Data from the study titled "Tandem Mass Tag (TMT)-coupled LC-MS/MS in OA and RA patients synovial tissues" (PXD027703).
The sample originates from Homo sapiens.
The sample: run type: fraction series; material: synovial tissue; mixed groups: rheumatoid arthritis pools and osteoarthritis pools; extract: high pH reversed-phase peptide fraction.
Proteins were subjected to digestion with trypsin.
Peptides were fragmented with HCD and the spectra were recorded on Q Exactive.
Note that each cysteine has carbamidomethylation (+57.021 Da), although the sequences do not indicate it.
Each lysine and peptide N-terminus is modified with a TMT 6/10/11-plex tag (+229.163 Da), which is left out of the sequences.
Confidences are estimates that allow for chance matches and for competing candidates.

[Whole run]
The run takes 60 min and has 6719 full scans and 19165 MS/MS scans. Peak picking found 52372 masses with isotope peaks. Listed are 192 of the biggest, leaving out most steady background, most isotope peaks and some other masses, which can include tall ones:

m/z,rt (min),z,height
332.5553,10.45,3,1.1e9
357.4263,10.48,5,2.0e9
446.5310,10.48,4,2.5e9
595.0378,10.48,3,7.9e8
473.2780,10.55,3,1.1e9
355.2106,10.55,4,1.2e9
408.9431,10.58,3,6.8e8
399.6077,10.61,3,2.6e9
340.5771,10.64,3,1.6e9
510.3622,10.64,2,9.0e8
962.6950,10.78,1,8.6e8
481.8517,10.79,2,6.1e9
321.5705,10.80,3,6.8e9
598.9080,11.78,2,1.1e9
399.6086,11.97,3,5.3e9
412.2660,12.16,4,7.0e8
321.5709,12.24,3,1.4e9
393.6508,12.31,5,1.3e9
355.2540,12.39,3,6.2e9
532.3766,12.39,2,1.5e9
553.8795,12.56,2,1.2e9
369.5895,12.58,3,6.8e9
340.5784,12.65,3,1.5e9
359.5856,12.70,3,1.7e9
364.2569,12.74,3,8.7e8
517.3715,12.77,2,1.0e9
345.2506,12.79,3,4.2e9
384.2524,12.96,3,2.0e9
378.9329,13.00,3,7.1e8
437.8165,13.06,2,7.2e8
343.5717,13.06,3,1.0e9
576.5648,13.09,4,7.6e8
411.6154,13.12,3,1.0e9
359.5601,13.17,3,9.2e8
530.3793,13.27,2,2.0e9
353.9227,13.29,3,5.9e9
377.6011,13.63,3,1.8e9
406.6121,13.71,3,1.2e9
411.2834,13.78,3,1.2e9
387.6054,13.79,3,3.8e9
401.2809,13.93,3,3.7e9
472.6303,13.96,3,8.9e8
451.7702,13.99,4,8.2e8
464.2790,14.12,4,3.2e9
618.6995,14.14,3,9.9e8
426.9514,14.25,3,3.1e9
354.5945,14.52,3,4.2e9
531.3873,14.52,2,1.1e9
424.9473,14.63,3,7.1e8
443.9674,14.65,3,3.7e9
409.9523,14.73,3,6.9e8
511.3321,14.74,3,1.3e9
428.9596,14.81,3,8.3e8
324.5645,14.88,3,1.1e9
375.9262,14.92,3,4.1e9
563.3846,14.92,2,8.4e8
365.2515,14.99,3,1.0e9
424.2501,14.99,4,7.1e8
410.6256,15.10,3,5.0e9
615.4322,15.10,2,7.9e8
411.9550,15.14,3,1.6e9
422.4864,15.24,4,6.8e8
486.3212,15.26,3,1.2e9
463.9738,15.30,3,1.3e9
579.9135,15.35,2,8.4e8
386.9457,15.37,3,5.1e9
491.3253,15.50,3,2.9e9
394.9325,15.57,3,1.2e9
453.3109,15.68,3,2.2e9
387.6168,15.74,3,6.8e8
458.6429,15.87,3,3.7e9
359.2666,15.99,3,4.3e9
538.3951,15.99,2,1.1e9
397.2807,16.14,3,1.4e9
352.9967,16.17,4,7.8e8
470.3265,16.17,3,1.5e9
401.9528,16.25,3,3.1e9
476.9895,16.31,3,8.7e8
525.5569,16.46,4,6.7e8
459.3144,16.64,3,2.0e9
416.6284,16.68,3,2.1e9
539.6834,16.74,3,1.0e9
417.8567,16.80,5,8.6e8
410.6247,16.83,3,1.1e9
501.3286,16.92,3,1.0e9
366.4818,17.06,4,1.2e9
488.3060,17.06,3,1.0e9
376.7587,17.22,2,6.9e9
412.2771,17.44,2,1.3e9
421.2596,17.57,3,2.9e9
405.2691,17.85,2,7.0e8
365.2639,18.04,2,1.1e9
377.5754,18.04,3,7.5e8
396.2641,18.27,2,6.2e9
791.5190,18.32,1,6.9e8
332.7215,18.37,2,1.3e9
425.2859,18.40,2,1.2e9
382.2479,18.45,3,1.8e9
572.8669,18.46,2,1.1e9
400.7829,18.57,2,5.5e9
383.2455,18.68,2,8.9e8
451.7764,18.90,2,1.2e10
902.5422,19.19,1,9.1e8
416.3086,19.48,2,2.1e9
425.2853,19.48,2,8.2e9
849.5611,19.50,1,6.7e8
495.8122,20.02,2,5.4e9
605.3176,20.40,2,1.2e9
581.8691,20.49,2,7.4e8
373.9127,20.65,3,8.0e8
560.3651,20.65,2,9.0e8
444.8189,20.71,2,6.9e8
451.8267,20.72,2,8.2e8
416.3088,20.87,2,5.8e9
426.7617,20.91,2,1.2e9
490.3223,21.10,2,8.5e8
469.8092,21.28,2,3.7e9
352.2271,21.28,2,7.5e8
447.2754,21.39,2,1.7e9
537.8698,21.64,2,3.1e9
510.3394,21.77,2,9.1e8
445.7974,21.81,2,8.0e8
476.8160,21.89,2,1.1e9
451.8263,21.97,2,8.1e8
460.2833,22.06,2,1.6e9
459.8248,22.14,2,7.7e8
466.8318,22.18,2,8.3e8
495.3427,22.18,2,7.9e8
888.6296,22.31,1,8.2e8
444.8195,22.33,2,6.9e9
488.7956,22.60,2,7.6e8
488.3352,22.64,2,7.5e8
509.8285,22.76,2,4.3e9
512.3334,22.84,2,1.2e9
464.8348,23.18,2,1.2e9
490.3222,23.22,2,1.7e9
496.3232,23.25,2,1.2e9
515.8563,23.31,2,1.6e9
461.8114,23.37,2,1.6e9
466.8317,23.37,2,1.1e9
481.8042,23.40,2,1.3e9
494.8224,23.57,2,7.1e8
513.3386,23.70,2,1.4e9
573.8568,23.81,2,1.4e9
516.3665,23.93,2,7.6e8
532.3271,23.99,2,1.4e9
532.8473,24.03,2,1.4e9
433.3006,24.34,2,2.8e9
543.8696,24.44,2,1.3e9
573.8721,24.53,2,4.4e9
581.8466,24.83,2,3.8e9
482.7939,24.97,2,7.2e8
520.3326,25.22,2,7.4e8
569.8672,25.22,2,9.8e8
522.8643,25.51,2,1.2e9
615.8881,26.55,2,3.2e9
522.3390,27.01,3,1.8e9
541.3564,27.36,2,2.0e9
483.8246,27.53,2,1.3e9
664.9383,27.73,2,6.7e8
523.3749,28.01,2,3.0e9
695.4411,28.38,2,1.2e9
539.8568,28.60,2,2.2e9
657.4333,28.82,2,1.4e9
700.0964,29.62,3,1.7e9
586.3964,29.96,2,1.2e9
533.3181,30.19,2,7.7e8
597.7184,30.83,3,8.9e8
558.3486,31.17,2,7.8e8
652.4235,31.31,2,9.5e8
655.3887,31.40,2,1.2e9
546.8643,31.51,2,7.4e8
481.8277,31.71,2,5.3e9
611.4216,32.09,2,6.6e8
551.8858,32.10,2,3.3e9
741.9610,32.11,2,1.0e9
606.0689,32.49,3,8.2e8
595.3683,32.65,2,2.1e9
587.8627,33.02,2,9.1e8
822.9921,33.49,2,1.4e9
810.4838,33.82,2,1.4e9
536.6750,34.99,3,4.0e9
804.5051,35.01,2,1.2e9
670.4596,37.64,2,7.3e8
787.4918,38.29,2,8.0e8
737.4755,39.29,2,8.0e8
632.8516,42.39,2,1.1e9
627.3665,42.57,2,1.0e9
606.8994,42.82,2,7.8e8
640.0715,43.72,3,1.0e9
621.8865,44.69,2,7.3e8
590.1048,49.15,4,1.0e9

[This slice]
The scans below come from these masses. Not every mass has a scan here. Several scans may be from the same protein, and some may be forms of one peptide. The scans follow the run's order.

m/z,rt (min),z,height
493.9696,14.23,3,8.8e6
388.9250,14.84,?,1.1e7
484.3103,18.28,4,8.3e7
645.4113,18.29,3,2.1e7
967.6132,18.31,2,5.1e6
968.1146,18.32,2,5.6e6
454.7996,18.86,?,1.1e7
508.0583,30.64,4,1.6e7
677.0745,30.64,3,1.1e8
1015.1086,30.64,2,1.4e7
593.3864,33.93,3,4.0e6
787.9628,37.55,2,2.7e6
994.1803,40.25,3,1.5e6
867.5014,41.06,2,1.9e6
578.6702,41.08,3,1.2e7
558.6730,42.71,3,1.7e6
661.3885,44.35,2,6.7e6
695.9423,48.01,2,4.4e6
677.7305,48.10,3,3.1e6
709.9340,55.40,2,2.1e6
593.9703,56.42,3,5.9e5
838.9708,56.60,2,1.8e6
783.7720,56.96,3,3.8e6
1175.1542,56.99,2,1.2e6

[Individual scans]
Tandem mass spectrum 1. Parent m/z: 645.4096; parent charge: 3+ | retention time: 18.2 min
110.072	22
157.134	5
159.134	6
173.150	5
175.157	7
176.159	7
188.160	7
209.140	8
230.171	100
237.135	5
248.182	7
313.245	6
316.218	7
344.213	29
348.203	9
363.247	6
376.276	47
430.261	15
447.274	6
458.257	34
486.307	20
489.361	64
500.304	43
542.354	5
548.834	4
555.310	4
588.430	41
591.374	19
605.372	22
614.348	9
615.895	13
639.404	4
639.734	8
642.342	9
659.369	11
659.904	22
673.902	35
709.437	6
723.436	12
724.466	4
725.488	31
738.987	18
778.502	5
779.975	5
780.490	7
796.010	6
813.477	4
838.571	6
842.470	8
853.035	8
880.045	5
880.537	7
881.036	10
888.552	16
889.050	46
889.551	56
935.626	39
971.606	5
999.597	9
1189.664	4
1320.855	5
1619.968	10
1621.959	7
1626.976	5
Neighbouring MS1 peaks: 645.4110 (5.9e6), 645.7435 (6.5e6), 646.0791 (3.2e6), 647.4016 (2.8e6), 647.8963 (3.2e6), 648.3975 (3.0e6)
Peak identities: 110.072 (Imm-H), 209.140 (internal HV-CO), 230.171 (whole tag), 237.135 (internal HV), 316.218 (a1), 344.213 (b1), 348.203 (internal PLH), 363.247 (y4²⁺), 376.276 (y1), 430.261 (a2), 447.274 (internal PLHV), 458.257 (b2), 489.361 (y2), 500.304 (b5²⁺), 542.354 (internal PSK), 548.834 (b6²⁺), 555.310 (b3), 588.430 (y3), 605.372 (b7²⁺), 614.348 (a4), 639.404 (prec-H2O³⁺), 639.734 (prec-NH3³⁺), 642.342 (b4), 673.902 (b8²⁺), 723.436 (b9²⁺), 725.488 (y4), 738.987 (y9²⁺), 779.975 (b10²⁺), 796.010 (y10²⁺), 838.571 (y5), 889.551 (internal PSKPLH), 935.626 (y6), 971.606 (a5), 999.597 (b5)
Call: NNPSKPLHVIK
Reliability: 99%
Runners-up: none found
Source protein: WD repeat-containing protein 1 (WDR1, O75083)

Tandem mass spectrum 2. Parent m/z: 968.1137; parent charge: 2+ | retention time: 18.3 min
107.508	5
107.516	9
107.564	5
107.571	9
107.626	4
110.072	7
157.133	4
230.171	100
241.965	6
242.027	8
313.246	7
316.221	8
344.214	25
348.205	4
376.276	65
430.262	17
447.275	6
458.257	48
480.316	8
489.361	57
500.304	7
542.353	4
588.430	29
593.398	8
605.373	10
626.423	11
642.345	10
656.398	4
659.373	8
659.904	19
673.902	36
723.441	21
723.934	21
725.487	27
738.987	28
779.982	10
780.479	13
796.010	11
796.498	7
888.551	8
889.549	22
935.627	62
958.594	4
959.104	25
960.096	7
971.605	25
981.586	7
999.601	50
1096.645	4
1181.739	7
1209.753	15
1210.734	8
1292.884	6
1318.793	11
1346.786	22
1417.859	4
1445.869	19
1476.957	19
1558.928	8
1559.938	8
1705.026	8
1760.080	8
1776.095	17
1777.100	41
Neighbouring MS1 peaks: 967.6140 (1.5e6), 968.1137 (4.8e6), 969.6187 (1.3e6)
Peak identities: 110.072 (Imm-H), 230.171 (whole tag), 316.221 (a1), 344.214 (b1), 348.205 (internal PLH), 376.276 (y1), 430.262 (a2), 447.275 (internal PLHV), 458.257 (b2), 489.361 (y2), 500.304 (b5²⁺), 542.353 (internal PSK), 588.430 (y3), 605.373 (b7²⁺), 642.345 (b4), 656.398 (internal NPSK), 673.902 (b8²⁺), 723.441 (b9²⁺), 725.487 (y4), 738.987 (y9²⁺), 779.982 (b10²⁺), 780.479 (b10²⁺ M+1), 796.010 (y10²⁺), 889.549 (internal PSKPLH), 935.627 (y6), 959.104 (prec-NH3²⁺), 971.605 (a5), 981.586 (b5-H2O), 999.601 (b5), 1096.645 (b6), 1292.884 (y7), 1318.793 (a8), 1346.786 (b8), 1445.869 (b9), 1476.957 (y9)
Call: NNPSKPLHVIK selected as M+1
Reliability: 99%
Runners-up: none found
Source protein: WD repeat-containing protein 1 (WDR1, O75083)

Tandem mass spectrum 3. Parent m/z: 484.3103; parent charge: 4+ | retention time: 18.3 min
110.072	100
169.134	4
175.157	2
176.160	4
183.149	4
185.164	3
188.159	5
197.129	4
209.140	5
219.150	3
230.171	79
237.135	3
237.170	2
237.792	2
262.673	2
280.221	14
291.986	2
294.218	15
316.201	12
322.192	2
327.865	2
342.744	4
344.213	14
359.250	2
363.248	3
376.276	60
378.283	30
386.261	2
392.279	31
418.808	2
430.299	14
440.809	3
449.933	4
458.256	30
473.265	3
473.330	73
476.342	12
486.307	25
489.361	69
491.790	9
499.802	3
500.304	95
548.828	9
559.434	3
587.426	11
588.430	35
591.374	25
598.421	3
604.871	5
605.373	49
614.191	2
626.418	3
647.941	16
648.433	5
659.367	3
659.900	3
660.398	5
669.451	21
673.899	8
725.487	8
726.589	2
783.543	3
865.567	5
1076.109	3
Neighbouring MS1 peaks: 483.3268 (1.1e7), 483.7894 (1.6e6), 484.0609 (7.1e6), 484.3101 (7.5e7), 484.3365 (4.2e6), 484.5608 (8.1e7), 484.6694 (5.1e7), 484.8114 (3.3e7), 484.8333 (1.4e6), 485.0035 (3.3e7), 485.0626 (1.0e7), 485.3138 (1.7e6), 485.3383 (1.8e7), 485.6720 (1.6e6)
Same neutral mass as scan 1, in a different charge state and at about the same time. Recurring here: that scan's b6²⁺, b7²⁺, b8²⁺, y1, y2, y3, y4 and y4²⁺.
Peak identities: 110.072 (Imm-H), 209.140 (internal HV-CO), 230.171 (whole tag), 237.135 (internal HV), 344.213 (b1), 359.250 (y1-NH3), 363.248 (y4²⁺), 376.276 (y1), 458.256 (b2), 489.361 (y2), 491.790 (b5-NH3²⁺), 500.304 (b5²⁺), 548.828 (b6²⁺), 588.430 (y3), 605.373 (b7²⁺), 673.899 (b8²⁺), 725.487 (y4)
Call: NNPSKPLHVIK
Reliability: 99%
Runners-up: none found
Source protein: WD repeat-containing protein 1 (WDR1, O75083)

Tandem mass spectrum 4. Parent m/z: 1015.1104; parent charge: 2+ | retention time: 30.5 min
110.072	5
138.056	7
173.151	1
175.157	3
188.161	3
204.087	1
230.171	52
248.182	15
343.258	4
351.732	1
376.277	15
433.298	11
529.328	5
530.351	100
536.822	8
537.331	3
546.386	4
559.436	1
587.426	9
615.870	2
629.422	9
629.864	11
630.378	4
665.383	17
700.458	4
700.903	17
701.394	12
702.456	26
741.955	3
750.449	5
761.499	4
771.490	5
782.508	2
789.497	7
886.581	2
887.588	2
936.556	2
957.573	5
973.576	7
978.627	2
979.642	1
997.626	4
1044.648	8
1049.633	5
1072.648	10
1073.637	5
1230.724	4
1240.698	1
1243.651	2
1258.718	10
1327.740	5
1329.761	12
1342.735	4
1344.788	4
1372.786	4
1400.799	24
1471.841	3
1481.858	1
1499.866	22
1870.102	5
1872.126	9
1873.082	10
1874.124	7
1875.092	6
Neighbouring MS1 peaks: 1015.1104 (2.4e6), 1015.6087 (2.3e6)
Peak identities: 230.171 (whole tag), 376.277 (y1), 433.298 (y2), 530.351 (y3), 536.822 (b6²⁺), 559.436 (a1), 587.426 (b1), 629.422 (y4), 629.864 (b7²⁺), 665.383 (b8²⁺), 700.458 (y5), 700.903 (b9²⁺), 702.456 (b2), 761.499 (a3), 771.490 (y6), 789.497 (b3), 957.573 (y7), 973.576 (b5), 1044.648 (a6), 1072.648 (b6), 1230.724 (a7), 1258.718 (b7), 1329.761 (b8), 1400.799 (b9), 1481.858 (b10-H2O), 1499.866 (b10)
Call: KDSPSVWAAVPGK
Reliability: 99%
Runners-up: none found
Source protein: Profilin-1 (PFN1, P07737)

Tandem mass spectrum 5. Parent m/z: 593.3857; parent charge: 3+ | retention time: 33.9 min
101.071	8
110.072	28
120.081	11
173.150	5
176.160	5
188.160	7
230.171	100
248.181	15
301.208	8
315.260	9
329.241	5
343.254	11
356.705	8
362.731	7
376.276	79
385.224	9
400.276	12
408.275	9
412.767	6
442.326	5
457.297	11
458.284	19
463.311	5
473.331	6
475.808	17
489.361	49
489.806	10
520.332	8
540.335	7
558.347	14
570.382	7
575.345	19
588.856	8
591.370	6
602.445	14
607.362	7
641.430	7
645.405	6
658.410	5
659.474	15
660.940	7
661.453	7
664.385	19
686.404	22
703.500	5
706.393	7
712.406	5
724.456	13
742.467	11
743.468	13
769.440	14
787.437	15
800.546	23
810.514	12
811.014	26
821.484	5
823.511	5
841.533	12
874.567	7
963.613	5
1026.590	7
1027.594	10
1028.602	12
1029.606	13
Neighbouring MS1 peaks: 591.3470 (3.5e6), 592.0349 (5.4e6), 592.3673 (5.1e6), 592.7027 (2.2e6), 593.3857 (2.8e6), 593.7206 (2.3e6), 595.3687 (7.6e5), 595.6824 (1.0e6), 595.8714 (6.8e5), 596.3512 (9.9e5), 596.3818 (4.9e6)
Peak identities: 230.171 (whole tag), 315.260 (a1), 343.254 (b1), 376.276 (y1), 408.275 (b3²⁺), 458.284 (b2), 489.361 (y2), 489.806 (b4²⁺), 588.856 (b6²⁺), 602.445 (y3), 645.405 (b7²⁺), 660.940 (y7²⁺), 703.500 (y4), 800.546 (y5), 963.613 (y6)
Call: LDKYPTLLK
Reliability: 99%
Runners-up: none found
Source protein: Rho guanine nucleotide exchange factor 7 (ARHGEF7, Q14155)

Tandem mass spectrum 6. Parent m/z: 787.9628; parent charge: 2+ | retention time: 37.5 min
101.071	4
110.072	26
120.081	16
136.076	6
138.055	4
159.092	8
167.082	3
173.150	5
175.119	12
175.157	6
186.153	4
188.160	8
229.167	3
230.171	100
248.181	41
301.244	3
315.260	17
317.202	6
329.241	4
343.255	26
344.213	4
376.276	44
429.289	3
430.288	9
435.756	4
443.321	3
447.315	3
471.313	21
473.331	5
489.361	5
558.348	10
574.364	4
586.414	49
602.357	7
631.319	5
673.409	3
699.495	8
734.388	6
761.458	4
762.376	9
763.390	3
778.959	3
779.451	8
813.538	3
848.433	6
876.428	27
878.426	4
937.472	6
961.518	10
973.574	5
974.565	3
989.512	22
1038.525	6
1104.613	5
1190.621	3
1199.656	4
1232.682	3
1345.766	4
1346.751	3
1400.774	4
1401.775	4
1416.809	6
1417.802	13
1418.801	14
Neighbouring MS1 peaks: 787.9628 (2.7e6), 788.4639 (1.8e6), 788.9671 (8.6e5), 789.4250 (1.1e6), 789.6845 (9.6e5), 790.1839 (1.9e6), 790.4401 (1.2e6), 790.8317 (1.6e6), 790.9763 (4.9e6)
Peak identities: 101.071 (Imm-Q), 230.171 (whole tag), 315.260 (a1), 343.255 (b1), 376.276 (y1), 443.321 (a2), 471.313 (b2), 489.361 (y2), 574.364 (a3), 586.414 (y3), 602.357 (b3), 699.495 (y4), 778.959 (prec-H2O²⁺), 779.451 (prec-NH3²⁺), 813.538 (y5), 848.433 (a5), 876.428 (b5), 961.518 (a6), 973.574 (y6), 989.512 (b6), 1104.613 (y7), 1199.656 (b8), 1232.682 (y8)
Call: LQMCNLPIK
Reliability: 99%
Runners-up: none found
Source protein: Metaxin-2 (MTX2, O75431)

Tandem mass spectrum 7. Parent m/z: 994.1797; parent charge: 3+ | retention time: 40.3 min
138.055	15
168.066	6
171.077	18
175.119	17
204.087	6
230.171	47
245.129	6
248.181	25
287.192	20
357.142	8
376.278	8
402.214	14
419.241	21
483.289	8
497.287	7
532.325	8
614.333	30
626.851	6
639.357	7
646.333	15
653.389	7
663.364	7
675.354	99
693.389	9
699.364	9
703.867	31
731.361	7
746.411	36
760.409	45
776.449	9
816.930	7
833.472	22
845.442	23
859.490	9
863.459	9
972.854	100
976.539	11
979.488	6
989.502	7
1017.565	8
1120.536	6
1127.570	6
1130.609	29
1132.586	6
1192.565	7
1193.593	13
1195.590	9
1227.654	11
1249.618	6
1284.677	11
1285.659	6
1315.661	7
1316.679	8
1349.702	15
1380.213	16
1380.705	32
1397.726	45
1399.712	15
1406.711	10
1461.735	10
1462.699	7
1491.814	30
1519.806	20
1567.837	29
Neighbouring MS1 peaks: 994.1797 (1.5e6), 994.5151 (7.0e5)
Peak identities: 175.119 (y1), 230.171 (whole tag), 287.192 (b1), 357.142 (internal P(ox)GAD), 402.214 (y3-NH3), 419.241 (y3), 497.287 (b3), 532.325 (y4), 614.333 (y11-CH4SO²⁺), 646.333 (y11²⁺), 663.364 (y5), 675.354 (b12²⁺), 693.389 (b5-NH3), 699.364 (y13-CH4SO²⁺), 703.867 (b13²⁺), 731.361 (y13²⁺), 760.409 (b14²⁺), 776.449 (y6), 816.930 (b15²⁺), 845.442 (b16²⁺), 859.490 (y7-CH4SO), 863.459 (b7-NH3), 976.539 (b8-NH3), 1130.609 (y10-CH4SO), 1227.654 (y11-CH4SO), 1284.677 (y12-CH4SO), 1349.702 (b12), 1397.726 (y13-CH4SO), 1406.711 (b13), 1461.735 (y13), 1491.814 (a14), 1519.806 (b14), 1567.837 (y15-CH4SO)
Call: GPP(ox)GRP(ox)GLP(ox)GADGLP(ox)GPP(ox)GTM(ox)LMLPFR
Reliability: 25%
Runners-up: GPP(ox)GRP(ox)GLP(ox)GADGLP(ox)GP(ox)P(ox)GTMLMLPFR, 5%
Source protein: Collagen alpha-1(V) chain (COL5A1, P20908) (or a close relative), if the peptide is right

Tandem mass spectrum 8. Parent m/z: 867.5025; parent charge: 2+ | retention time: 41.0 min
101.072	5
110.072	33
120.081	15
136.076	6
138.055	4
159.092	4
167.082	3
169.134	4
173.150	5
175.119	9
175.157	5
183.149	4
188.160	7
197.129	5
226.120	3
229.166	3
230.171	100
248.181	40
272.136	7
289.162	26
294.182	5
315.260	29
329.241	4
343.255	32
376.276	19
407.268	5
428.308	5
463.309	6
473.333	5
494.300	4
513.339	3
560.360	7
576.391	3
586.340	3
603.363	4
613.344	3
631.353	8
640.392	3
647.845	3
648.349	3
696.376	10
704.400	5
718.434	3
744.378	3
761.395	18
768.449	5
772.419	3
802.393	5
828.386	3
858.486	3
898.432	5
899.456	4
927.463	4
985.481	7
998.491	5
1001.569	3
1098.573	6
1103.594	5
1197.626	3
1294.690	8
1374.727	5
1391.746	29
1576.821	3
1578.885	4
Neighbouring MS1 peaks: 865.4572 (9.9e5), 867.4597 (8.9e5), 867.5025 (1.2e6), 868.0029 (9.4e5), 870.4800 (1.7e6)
Peak identities: 110.072 (Imm-H), 120.081 (Imm-F), 169.134 (internal PV-CO), 175.119 (y1), 197.129 (internal PV), 230.171 (whole tag), 272.136 (y2-NH3), 289.162 (y2), 294.182 (internal PPV), 315.260 (a1), 343.255 (b1), 407.268 (internal PPVL), 494.300 (internal PPVLS), 631.353 (internal PPVLSH), 647.845 (y11²⁺), 648.349 (y11²⁺ M+1), 696.376 (y12²⁺), 761.395 (y6), 985.481 (y8), 1098.573 (y9), 1294.690 (y11), 1374.727 (y12-NH3), 1391.746 (y12)
Call: LPPVLSHPIFDNR
Reliability: 99%
Runners-up: none found
Source protein: Transcription factor p65 (RELA, Q04206)

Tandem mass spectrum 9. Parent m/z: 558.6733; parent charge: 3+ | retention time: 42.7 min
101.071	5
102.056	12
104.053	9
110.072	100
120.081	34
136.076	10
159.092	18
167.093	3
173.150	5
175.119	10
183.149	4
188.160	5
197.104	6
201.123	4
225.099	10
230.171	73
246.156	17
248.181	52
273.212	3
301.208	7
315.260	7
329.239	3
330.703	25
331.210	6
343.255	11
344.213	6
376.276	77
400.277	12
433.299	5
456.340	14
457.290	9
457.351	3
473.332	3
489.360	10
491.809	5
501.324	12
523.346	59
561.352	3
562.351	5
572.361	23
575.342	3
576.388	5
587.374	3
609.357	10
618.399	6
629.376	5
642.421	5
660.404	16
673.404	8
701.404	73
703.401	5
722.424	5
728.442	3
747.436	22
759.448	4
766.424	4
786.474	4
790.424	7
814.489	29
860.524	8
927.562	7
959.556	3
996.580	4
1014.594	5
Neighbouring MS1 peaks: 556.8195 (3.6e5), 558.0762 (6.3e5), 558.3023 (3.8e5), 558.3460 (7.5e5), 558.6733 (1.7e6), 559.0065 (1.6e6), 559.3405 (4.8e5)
Peak identities: 102.056 (Imm-E), 110.072 (Imm-H), 120.081 (Imm-F), 197.104 (internal SH-CO), 201.123 (internal VT), 225.099 (internal SH), 230.171 (whole tag), 273.212 (a1), 301.208 (b1), 330.703 (y3²⁺), 376.276 (y1), 400.277 (b2), 473.332 (a3), 501.324 (b3), 523.346 (y2), 572.361 (b4), 660.404 (y3), 701.404 (b5), 747.436 (y4), 814.489 (b6), 860.524 (y5)
Call: AVTAELLSHFK
Reliability: 99%
Runners-up: none found
Source protein: Ethanolamine-phosphate cytidylyltransferase (PCYT2, Q99447)

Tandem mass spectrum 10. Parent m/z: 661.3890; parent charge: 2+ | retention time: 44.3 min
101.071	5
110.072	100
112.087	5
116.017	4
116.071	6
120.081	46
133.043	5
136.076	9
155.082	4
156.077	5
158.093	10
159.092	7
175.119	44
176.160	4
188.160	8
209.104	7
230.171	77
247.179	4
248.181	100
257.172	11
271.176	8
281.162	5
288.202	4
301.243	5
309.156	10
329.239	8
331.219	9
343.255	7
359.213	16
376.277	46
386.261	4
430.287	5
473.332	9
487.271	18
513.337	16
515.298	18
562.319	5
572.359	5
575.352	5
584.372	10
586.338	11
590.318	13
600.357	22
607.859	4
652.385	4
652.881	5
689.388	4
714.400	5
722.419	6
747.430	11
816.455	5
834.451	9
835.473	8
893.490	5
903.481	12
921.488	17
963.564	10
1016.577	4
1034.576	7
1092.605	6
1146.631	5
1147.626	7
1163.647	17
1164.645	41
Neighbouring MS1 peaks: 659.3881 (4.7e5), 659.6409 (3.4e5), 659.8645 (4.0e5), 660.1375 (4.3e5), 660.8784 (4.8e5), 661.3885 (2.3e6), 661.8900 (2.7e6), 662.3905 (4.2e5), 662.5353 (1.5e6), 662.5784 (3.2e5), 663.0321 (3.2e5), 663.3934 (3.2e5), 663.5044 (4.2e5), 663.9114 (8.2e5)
Peak identities: 101.071 (Imm-Q), 112.087 (Imm-R-NH3), 120.081 (Imm-F), 158.093 (y1-NH3), 175.119 (y1), 230.171 (whole tag), 271.176 (y2-NH3), 288.202 (y2), 331.219 (a1), 359.213 (b1), 487.271 (b2), 572.359 (a3), 575.352 (y5), 600.357 (b3), 652.385 (prec-H2O²⁺), 652.881 (prec-NH3²⁺), 722.419 (y6), 747.430 (b4), 816.455 (b5-H2O), 834.451 (b5), 893.490 (a6), 903.481 (b6-H2O), 921.488 (b6), 963.564 (y8), 1034.576 (b7)
Call: EQLFSSLLR
Reliability: 99%
Runners-up: none found
Source protein: Antigen peptide transporter 2 (TAP2, Q03519)

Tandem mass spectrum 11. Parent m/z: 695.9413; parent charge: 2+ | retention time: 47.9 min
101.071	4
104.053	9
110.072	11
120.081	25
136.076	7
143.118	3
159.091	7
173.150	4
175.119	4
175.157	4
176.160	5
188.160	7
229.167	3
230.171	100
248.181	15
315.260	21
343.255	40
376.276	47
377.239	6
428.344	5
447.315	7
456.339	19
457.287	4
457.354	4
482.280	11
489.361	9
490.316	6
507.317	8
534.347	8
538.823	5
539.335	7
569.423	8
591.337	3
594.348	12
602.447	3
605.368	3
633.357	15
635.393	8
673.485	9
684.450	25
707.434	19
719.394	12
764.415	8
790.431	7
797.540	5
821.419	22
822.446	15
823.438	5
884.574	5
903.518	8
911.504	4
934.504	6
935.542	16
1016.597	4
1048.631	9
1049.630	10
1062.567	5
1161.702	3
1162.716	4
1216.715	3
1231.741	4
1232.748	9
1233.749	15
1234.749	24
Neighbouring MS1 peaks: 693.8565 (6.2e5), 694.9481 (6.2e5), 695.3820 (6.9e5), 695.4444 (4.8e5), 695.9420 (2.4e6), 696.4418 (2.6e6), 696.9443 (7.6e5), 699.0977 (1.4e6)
Peak identities: 104.053 (Imm-M), 230.171 (whole tag), 315.260 (a1), 343.255 (b1), 376.276 (y1), 428.344 (a2), 456.339 (b2), 507.317 (y2), 569.423 (b3), 594.348 (y3), 684.450 (b4), 707.434 (y4), 797.540 (b5), 884.574 (b6), 935.542 (y6), 1048.631 (y7), 1049.630 (y7 M+1)
Call: LILDLSMK
Reliability: 99%
Runners-up: none found
Source protein: Spermine synthase (SMS, P52788)
Likely co-fragmented peptide: FAGQMGIQLFETSAK, 3+, precursor 696.05. Ions: 447.315 (y2), 534.347 (y3), 633.357 (b4), 635.393 (y4), 821.419 (b6), 911.504 (y6), 934.504 (b7), 1062.567 (b8)

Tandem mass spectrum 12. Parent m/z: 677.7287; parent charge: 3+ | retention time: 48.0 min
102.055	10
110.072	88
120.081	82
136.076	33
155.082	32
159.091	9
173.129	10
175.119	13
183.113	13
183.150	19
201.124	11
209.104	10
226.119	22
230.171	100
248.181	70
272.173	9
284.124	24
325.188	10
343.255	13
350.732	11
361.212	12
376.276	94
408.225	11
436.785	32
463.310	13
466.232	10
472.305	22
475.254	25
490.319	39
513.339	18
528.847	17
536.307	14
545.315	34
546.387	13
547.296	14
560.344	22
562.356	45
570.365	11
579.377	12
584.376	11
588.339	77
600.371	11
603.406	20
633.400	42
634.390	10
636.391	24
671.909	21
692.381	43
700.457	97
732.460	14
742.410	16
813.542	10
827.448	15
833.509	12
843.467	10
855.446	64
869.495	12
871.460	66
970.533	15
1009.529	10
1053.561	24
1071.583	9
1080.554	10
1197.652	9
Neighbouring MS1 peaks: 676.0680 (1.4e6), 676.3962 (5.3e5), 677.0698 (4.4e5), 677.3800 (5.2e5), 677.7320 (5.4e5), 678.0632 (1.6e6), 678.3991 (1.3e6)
Peak identities: 102.055 (Imm-E), 120.081 (Imm-F), 230.171 (whole tag), 284.124 (internal PGE), 325.188 (internal NLP), 350.732 (y4²⁺), 361.212 (b1), 376.276 (y1), 475.254 (b2), 490.319 (y2), 560.344 (a3), 588.339 (b3), 603.406 (y3), 700.457 (y4), 742.410 (b5), 813.542 (y5), 843.467 (a6), 871.460 (b6), 970.533 (b7), 1053.561 (b8-H2O), 1071.583 (b8)
Call: MNLPGEVTFLPLNK
Reliability: 99%
Runners-up: none found
Source protein: Structural maintenance of chromosomes protein 3 (SMC3, Q9UQE7)

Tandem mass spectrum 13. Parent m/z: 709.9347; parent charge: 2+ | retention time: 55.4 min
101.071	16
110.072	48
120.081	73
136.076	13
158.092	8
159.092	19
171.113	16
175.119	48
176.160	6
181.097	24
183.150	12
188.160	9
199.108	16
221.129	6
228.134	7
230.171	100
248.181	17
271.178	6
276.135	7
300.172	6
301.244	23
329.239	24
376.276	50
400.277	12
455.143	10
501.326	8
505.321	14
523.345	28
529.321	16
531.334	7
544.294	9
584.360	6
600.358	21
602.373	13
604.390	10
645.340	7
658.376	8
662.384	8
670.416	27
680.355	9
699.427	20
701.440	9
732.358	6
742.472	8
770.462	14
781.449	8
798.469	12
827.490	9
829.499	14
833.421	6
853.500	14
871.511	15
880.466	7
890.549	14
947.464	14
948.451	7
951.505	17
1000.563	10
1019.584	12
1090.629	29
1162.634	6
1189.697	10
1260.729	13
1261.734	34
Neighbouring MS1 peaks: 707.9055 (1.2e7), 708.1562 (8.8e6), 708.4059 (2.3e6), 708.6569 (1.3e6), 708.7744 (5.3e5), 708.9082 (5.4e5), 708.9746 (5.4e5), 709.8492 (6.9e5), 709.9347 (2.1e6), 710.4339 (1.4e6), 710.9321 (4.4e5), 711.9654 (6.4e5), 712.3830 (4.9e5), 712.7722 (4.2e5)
Peak identities: 120.081 (Imm-F), 158.092 (y1-NH3), 175.119 (y1), 230.171 (whole tag), 271.178 (y2-NH3), 301.244 (a1), 329.239 (b1), 400.277 (b2), 501.326 (a3), 529.321 (b3), 531.334 (y4-NH3), 600.358 (b4), 699.427 (b5), 742.472 (a6), 770.462 (b6), 853.500 (b7-H2O), 871.511 (b7), 890.549 (y8), 1000.563 (b8-H2O), 1019.584 (y9), 1090.629 (y10)
Call: VAEAVATFLIR
Reliability: 99%
Runners-up: none found
Source protein: Protein phosphatase methylesterase 1 (PPME1, Q9Y570)

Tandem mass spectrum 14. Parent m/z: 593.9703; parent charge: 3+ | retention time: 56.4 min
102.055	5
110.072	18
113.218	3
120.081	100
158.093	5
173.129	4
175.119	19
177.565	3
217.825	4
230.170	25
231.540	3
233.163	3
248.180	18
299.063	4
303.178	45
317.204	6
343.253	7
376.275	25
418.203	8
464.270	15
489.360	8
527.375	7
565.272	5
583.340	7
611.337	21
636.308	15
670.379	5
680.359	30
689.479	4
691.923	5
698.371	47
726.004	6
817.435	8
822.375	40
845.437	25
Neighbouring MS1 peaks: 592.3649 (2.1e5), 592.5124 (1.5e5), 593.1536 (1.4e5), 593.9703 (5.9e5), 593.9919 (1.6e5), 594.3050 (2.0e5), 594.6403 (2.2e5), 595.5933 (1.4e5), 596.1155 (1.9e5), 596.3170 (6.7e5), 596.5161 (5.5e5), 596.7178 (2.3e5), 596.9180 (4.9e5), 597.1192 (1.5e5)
Peak identities: 102.055 (Imm-E), 120.081 (Imm-F), 158.093 (y1-NH3), 175.119 (y1), 230.170 (whole tag), 303.178 (y3), 317.204 (b1), 418.203 (y4), 464.270 (b2), 565.272 (y5), 583.340 (a3), 611.337 (b3), 636.308 (y6), 670.379 (a4), 680.359 (b4-H2O), 698.371 (b4), 822.375 (y8), 845.437 (b5)
Call: SFFSFLGEAFDGAR
Reliability: 99%
Runners-up: none found
Source protein: Serum amyloid A-1 protein (SAA1, P0DJI8) (or a close relative)

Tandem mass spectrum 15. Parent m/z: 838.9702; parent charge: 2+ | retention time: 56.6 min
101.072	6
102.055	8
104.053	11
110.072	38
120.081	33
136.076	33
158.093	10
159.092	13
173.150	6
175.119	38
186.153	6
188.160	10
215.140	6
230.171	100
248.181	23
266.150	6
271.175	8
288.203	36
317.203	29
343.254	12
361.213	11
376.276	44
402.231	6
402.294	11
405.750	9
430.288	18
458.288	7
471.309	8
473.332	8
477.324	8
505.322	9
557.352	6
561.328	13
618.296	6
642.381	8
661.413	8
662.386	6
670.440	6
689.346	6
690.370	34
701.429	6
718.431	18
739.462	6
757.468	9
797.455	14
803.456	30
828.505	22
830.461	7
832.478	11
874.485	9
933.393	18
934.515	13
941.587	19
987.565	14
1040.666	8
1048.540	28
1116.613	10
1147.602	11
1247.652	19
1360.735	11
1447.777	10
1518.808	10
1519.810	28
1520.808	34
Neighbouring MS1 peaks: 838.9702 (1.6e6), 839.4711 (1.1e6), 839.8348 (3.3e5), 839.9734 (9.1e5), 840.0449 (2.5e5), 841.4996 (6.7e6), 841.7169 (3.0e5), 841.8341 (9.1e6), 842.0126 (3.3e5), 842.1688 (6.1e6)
Peak identities: 102.055 (Imm-E), 104.053 (Imm-M), 158.093 (y1-NH3), 175.119 (y1), 230.171 (whole tag), 271.175 (y2-NH3), 288.203 (y2), 317.203 (b1), 402.294 (a2), 430.288 (b2), 561.328 (b3), 690.370 (b4), 803.456 (b5), 830.461 (prec-NH3²⁺), 874.485 (y7), 987.565 (y8), 1048.540 (b7), 1116.613 (y9), 1147.602 (b8), 1247.652 (y10), 1360.735 (y11)
Call: SIMELMNVLELR
Reliability: 99%
Runners-up: none found
Source protein: Structural maintenance of chromosomes protein 3 (SMC3, Q9UQE7)

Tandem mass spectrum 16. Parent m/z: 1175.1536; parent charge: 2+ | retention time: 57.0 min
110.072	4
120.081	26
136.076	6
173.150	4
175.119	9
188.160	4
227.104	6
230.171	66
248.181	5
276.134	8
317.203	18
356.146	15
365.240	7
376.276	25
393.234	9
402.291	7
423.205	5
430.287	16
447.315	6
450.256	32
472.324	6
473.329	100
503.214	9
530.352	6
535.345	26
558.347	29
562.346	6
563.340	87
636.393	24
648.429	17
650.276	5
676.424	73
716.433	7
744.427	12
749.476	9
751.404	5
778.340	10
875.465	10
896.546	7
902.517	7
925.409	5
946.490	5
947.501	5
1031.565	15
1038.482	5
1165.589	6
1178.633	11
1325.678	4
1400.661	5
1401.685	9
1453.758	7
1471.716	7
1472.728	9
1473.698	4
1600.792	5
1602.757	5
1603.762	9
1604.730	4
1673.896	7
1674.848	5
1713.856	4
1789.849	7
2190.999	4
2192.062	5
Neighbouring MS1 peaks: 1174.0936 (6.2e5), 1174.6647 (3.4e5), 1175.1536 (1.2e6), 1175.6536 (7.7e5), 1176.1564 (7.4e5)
Peak identities: 120.081 (Imm-F), 136.076 (Imm-Y), 227.104 (internal PE), 230.171 (whole tag), 276.134 (internal FQ), 356.146 (internal PEE), 365.240 (a1), 376.276 (y1), 393.234 (b1), 423.205 (internal FFQ), 450.256 (b2), 473.329 (y2), 503.214 (internal PEEF), 535.345 (a3), 563.340 (b3), 636.393 (y3), 648.429 (a4), 676.424 (b4), 749.476 (y4), 778.340 (internal PEEFFQ), 896.546 (y5), 902.517 (b6), 1031.565 (b7), 1178.633 (b8), 1453.758 (b10)
Call: YGLIPEEFFQFLYPK
Reliability: 99%
Runners-up: none found
Source protein: ATP synthase peripheral stalk subunit b, mitochondrial (ATP5PB, P24539)
Likely co-fragmented peptide: SLQWMAGGTFTGEALQYTR, 2+, precursor 1173.60. Ions: 175.119 (y1), 430.287 (b2), 558.347 (b3), 744.427 (b4), 875.465 (b5), 1471.716 (y14), 1602.757 (y15)

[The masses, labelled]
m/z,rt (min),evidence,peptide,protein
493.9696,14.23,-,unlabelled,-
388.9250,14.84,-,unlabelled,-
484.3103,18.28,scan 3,NNPSKPLHVIK,WDR1
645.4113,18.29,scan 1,NNPSKPLHVIK,WDR1
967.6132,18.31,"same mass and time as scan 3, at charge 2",NNPSKPLHVIK,WDR1
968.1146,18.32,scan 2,NNPSKPLHVIK selected as M+1,WDR1
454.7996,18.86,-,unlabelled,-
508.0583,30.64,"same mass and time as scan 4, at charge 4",KDSPSVWAAVPGK,PFN1
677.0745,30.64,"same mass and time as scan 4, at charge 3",KDSPSVWAAVPGK,PFN1
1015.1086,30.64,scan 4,KDSPSVWAAVPGK,PFN1
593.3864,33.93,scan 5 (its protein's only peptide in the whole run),LDKYPTLLK,ARHGEF7 (rests on one peptide)
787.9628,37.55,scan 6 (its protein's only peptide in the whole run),LQMCNLPIK,MTX2 (rests on one peptide)
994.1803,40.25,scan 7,GPP(ox)GRP(ox)GLP(ox)GADGLP(ox)GPP(ox)GTM(ox)LMLPFR (only a guess),"COL5A1 (or a close relative), if the peptide is right"
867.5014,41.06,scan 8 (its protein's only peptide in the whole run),LPPVLSHPIFDNR,RELA (rests on one peptide)
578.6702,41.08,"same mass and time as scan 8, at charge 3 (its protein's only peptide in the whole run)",LPPVLSHPIFDNR,RELA (rests on one peptide)
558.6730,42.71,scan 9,AVTAELLSHFK,PCYT2
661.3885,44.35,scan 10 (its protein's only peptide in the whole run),EQLFSSLLR,TAP2 (rests on one peptide)
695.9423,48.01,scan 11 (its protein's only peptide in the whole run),LILDLSMK,SMS (rests on one peptide)
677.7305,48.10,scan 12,MNLPGEVTFLPLNK,SMC3
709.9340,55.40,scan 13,VAEAVATFLIR,PPME1
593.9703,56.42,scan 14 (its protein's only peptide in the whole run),SFFSFLGEAFDGAR,SAA1 (or a close relative) (rests on one peptide)
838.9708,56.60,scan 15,SIMELMNVLELR,SMC3
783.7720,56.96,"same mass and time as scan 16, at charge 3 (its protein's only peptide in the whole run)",YGLIPEEFFQFLYPK,ATP5PB (rests on one peptide)
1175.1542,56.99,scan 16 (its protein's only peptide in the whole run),YGLIPEEFFQFLYPK,ATP5PB (rests on one peptide)

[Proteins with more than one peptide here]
- Scans 12 and 15: 2 peptides of Structural maintenance of chromosomes protein 3 (SMC3, Q9UQE7). These scans cover residues 579-592 and 1013-1024 of its 1217 residues.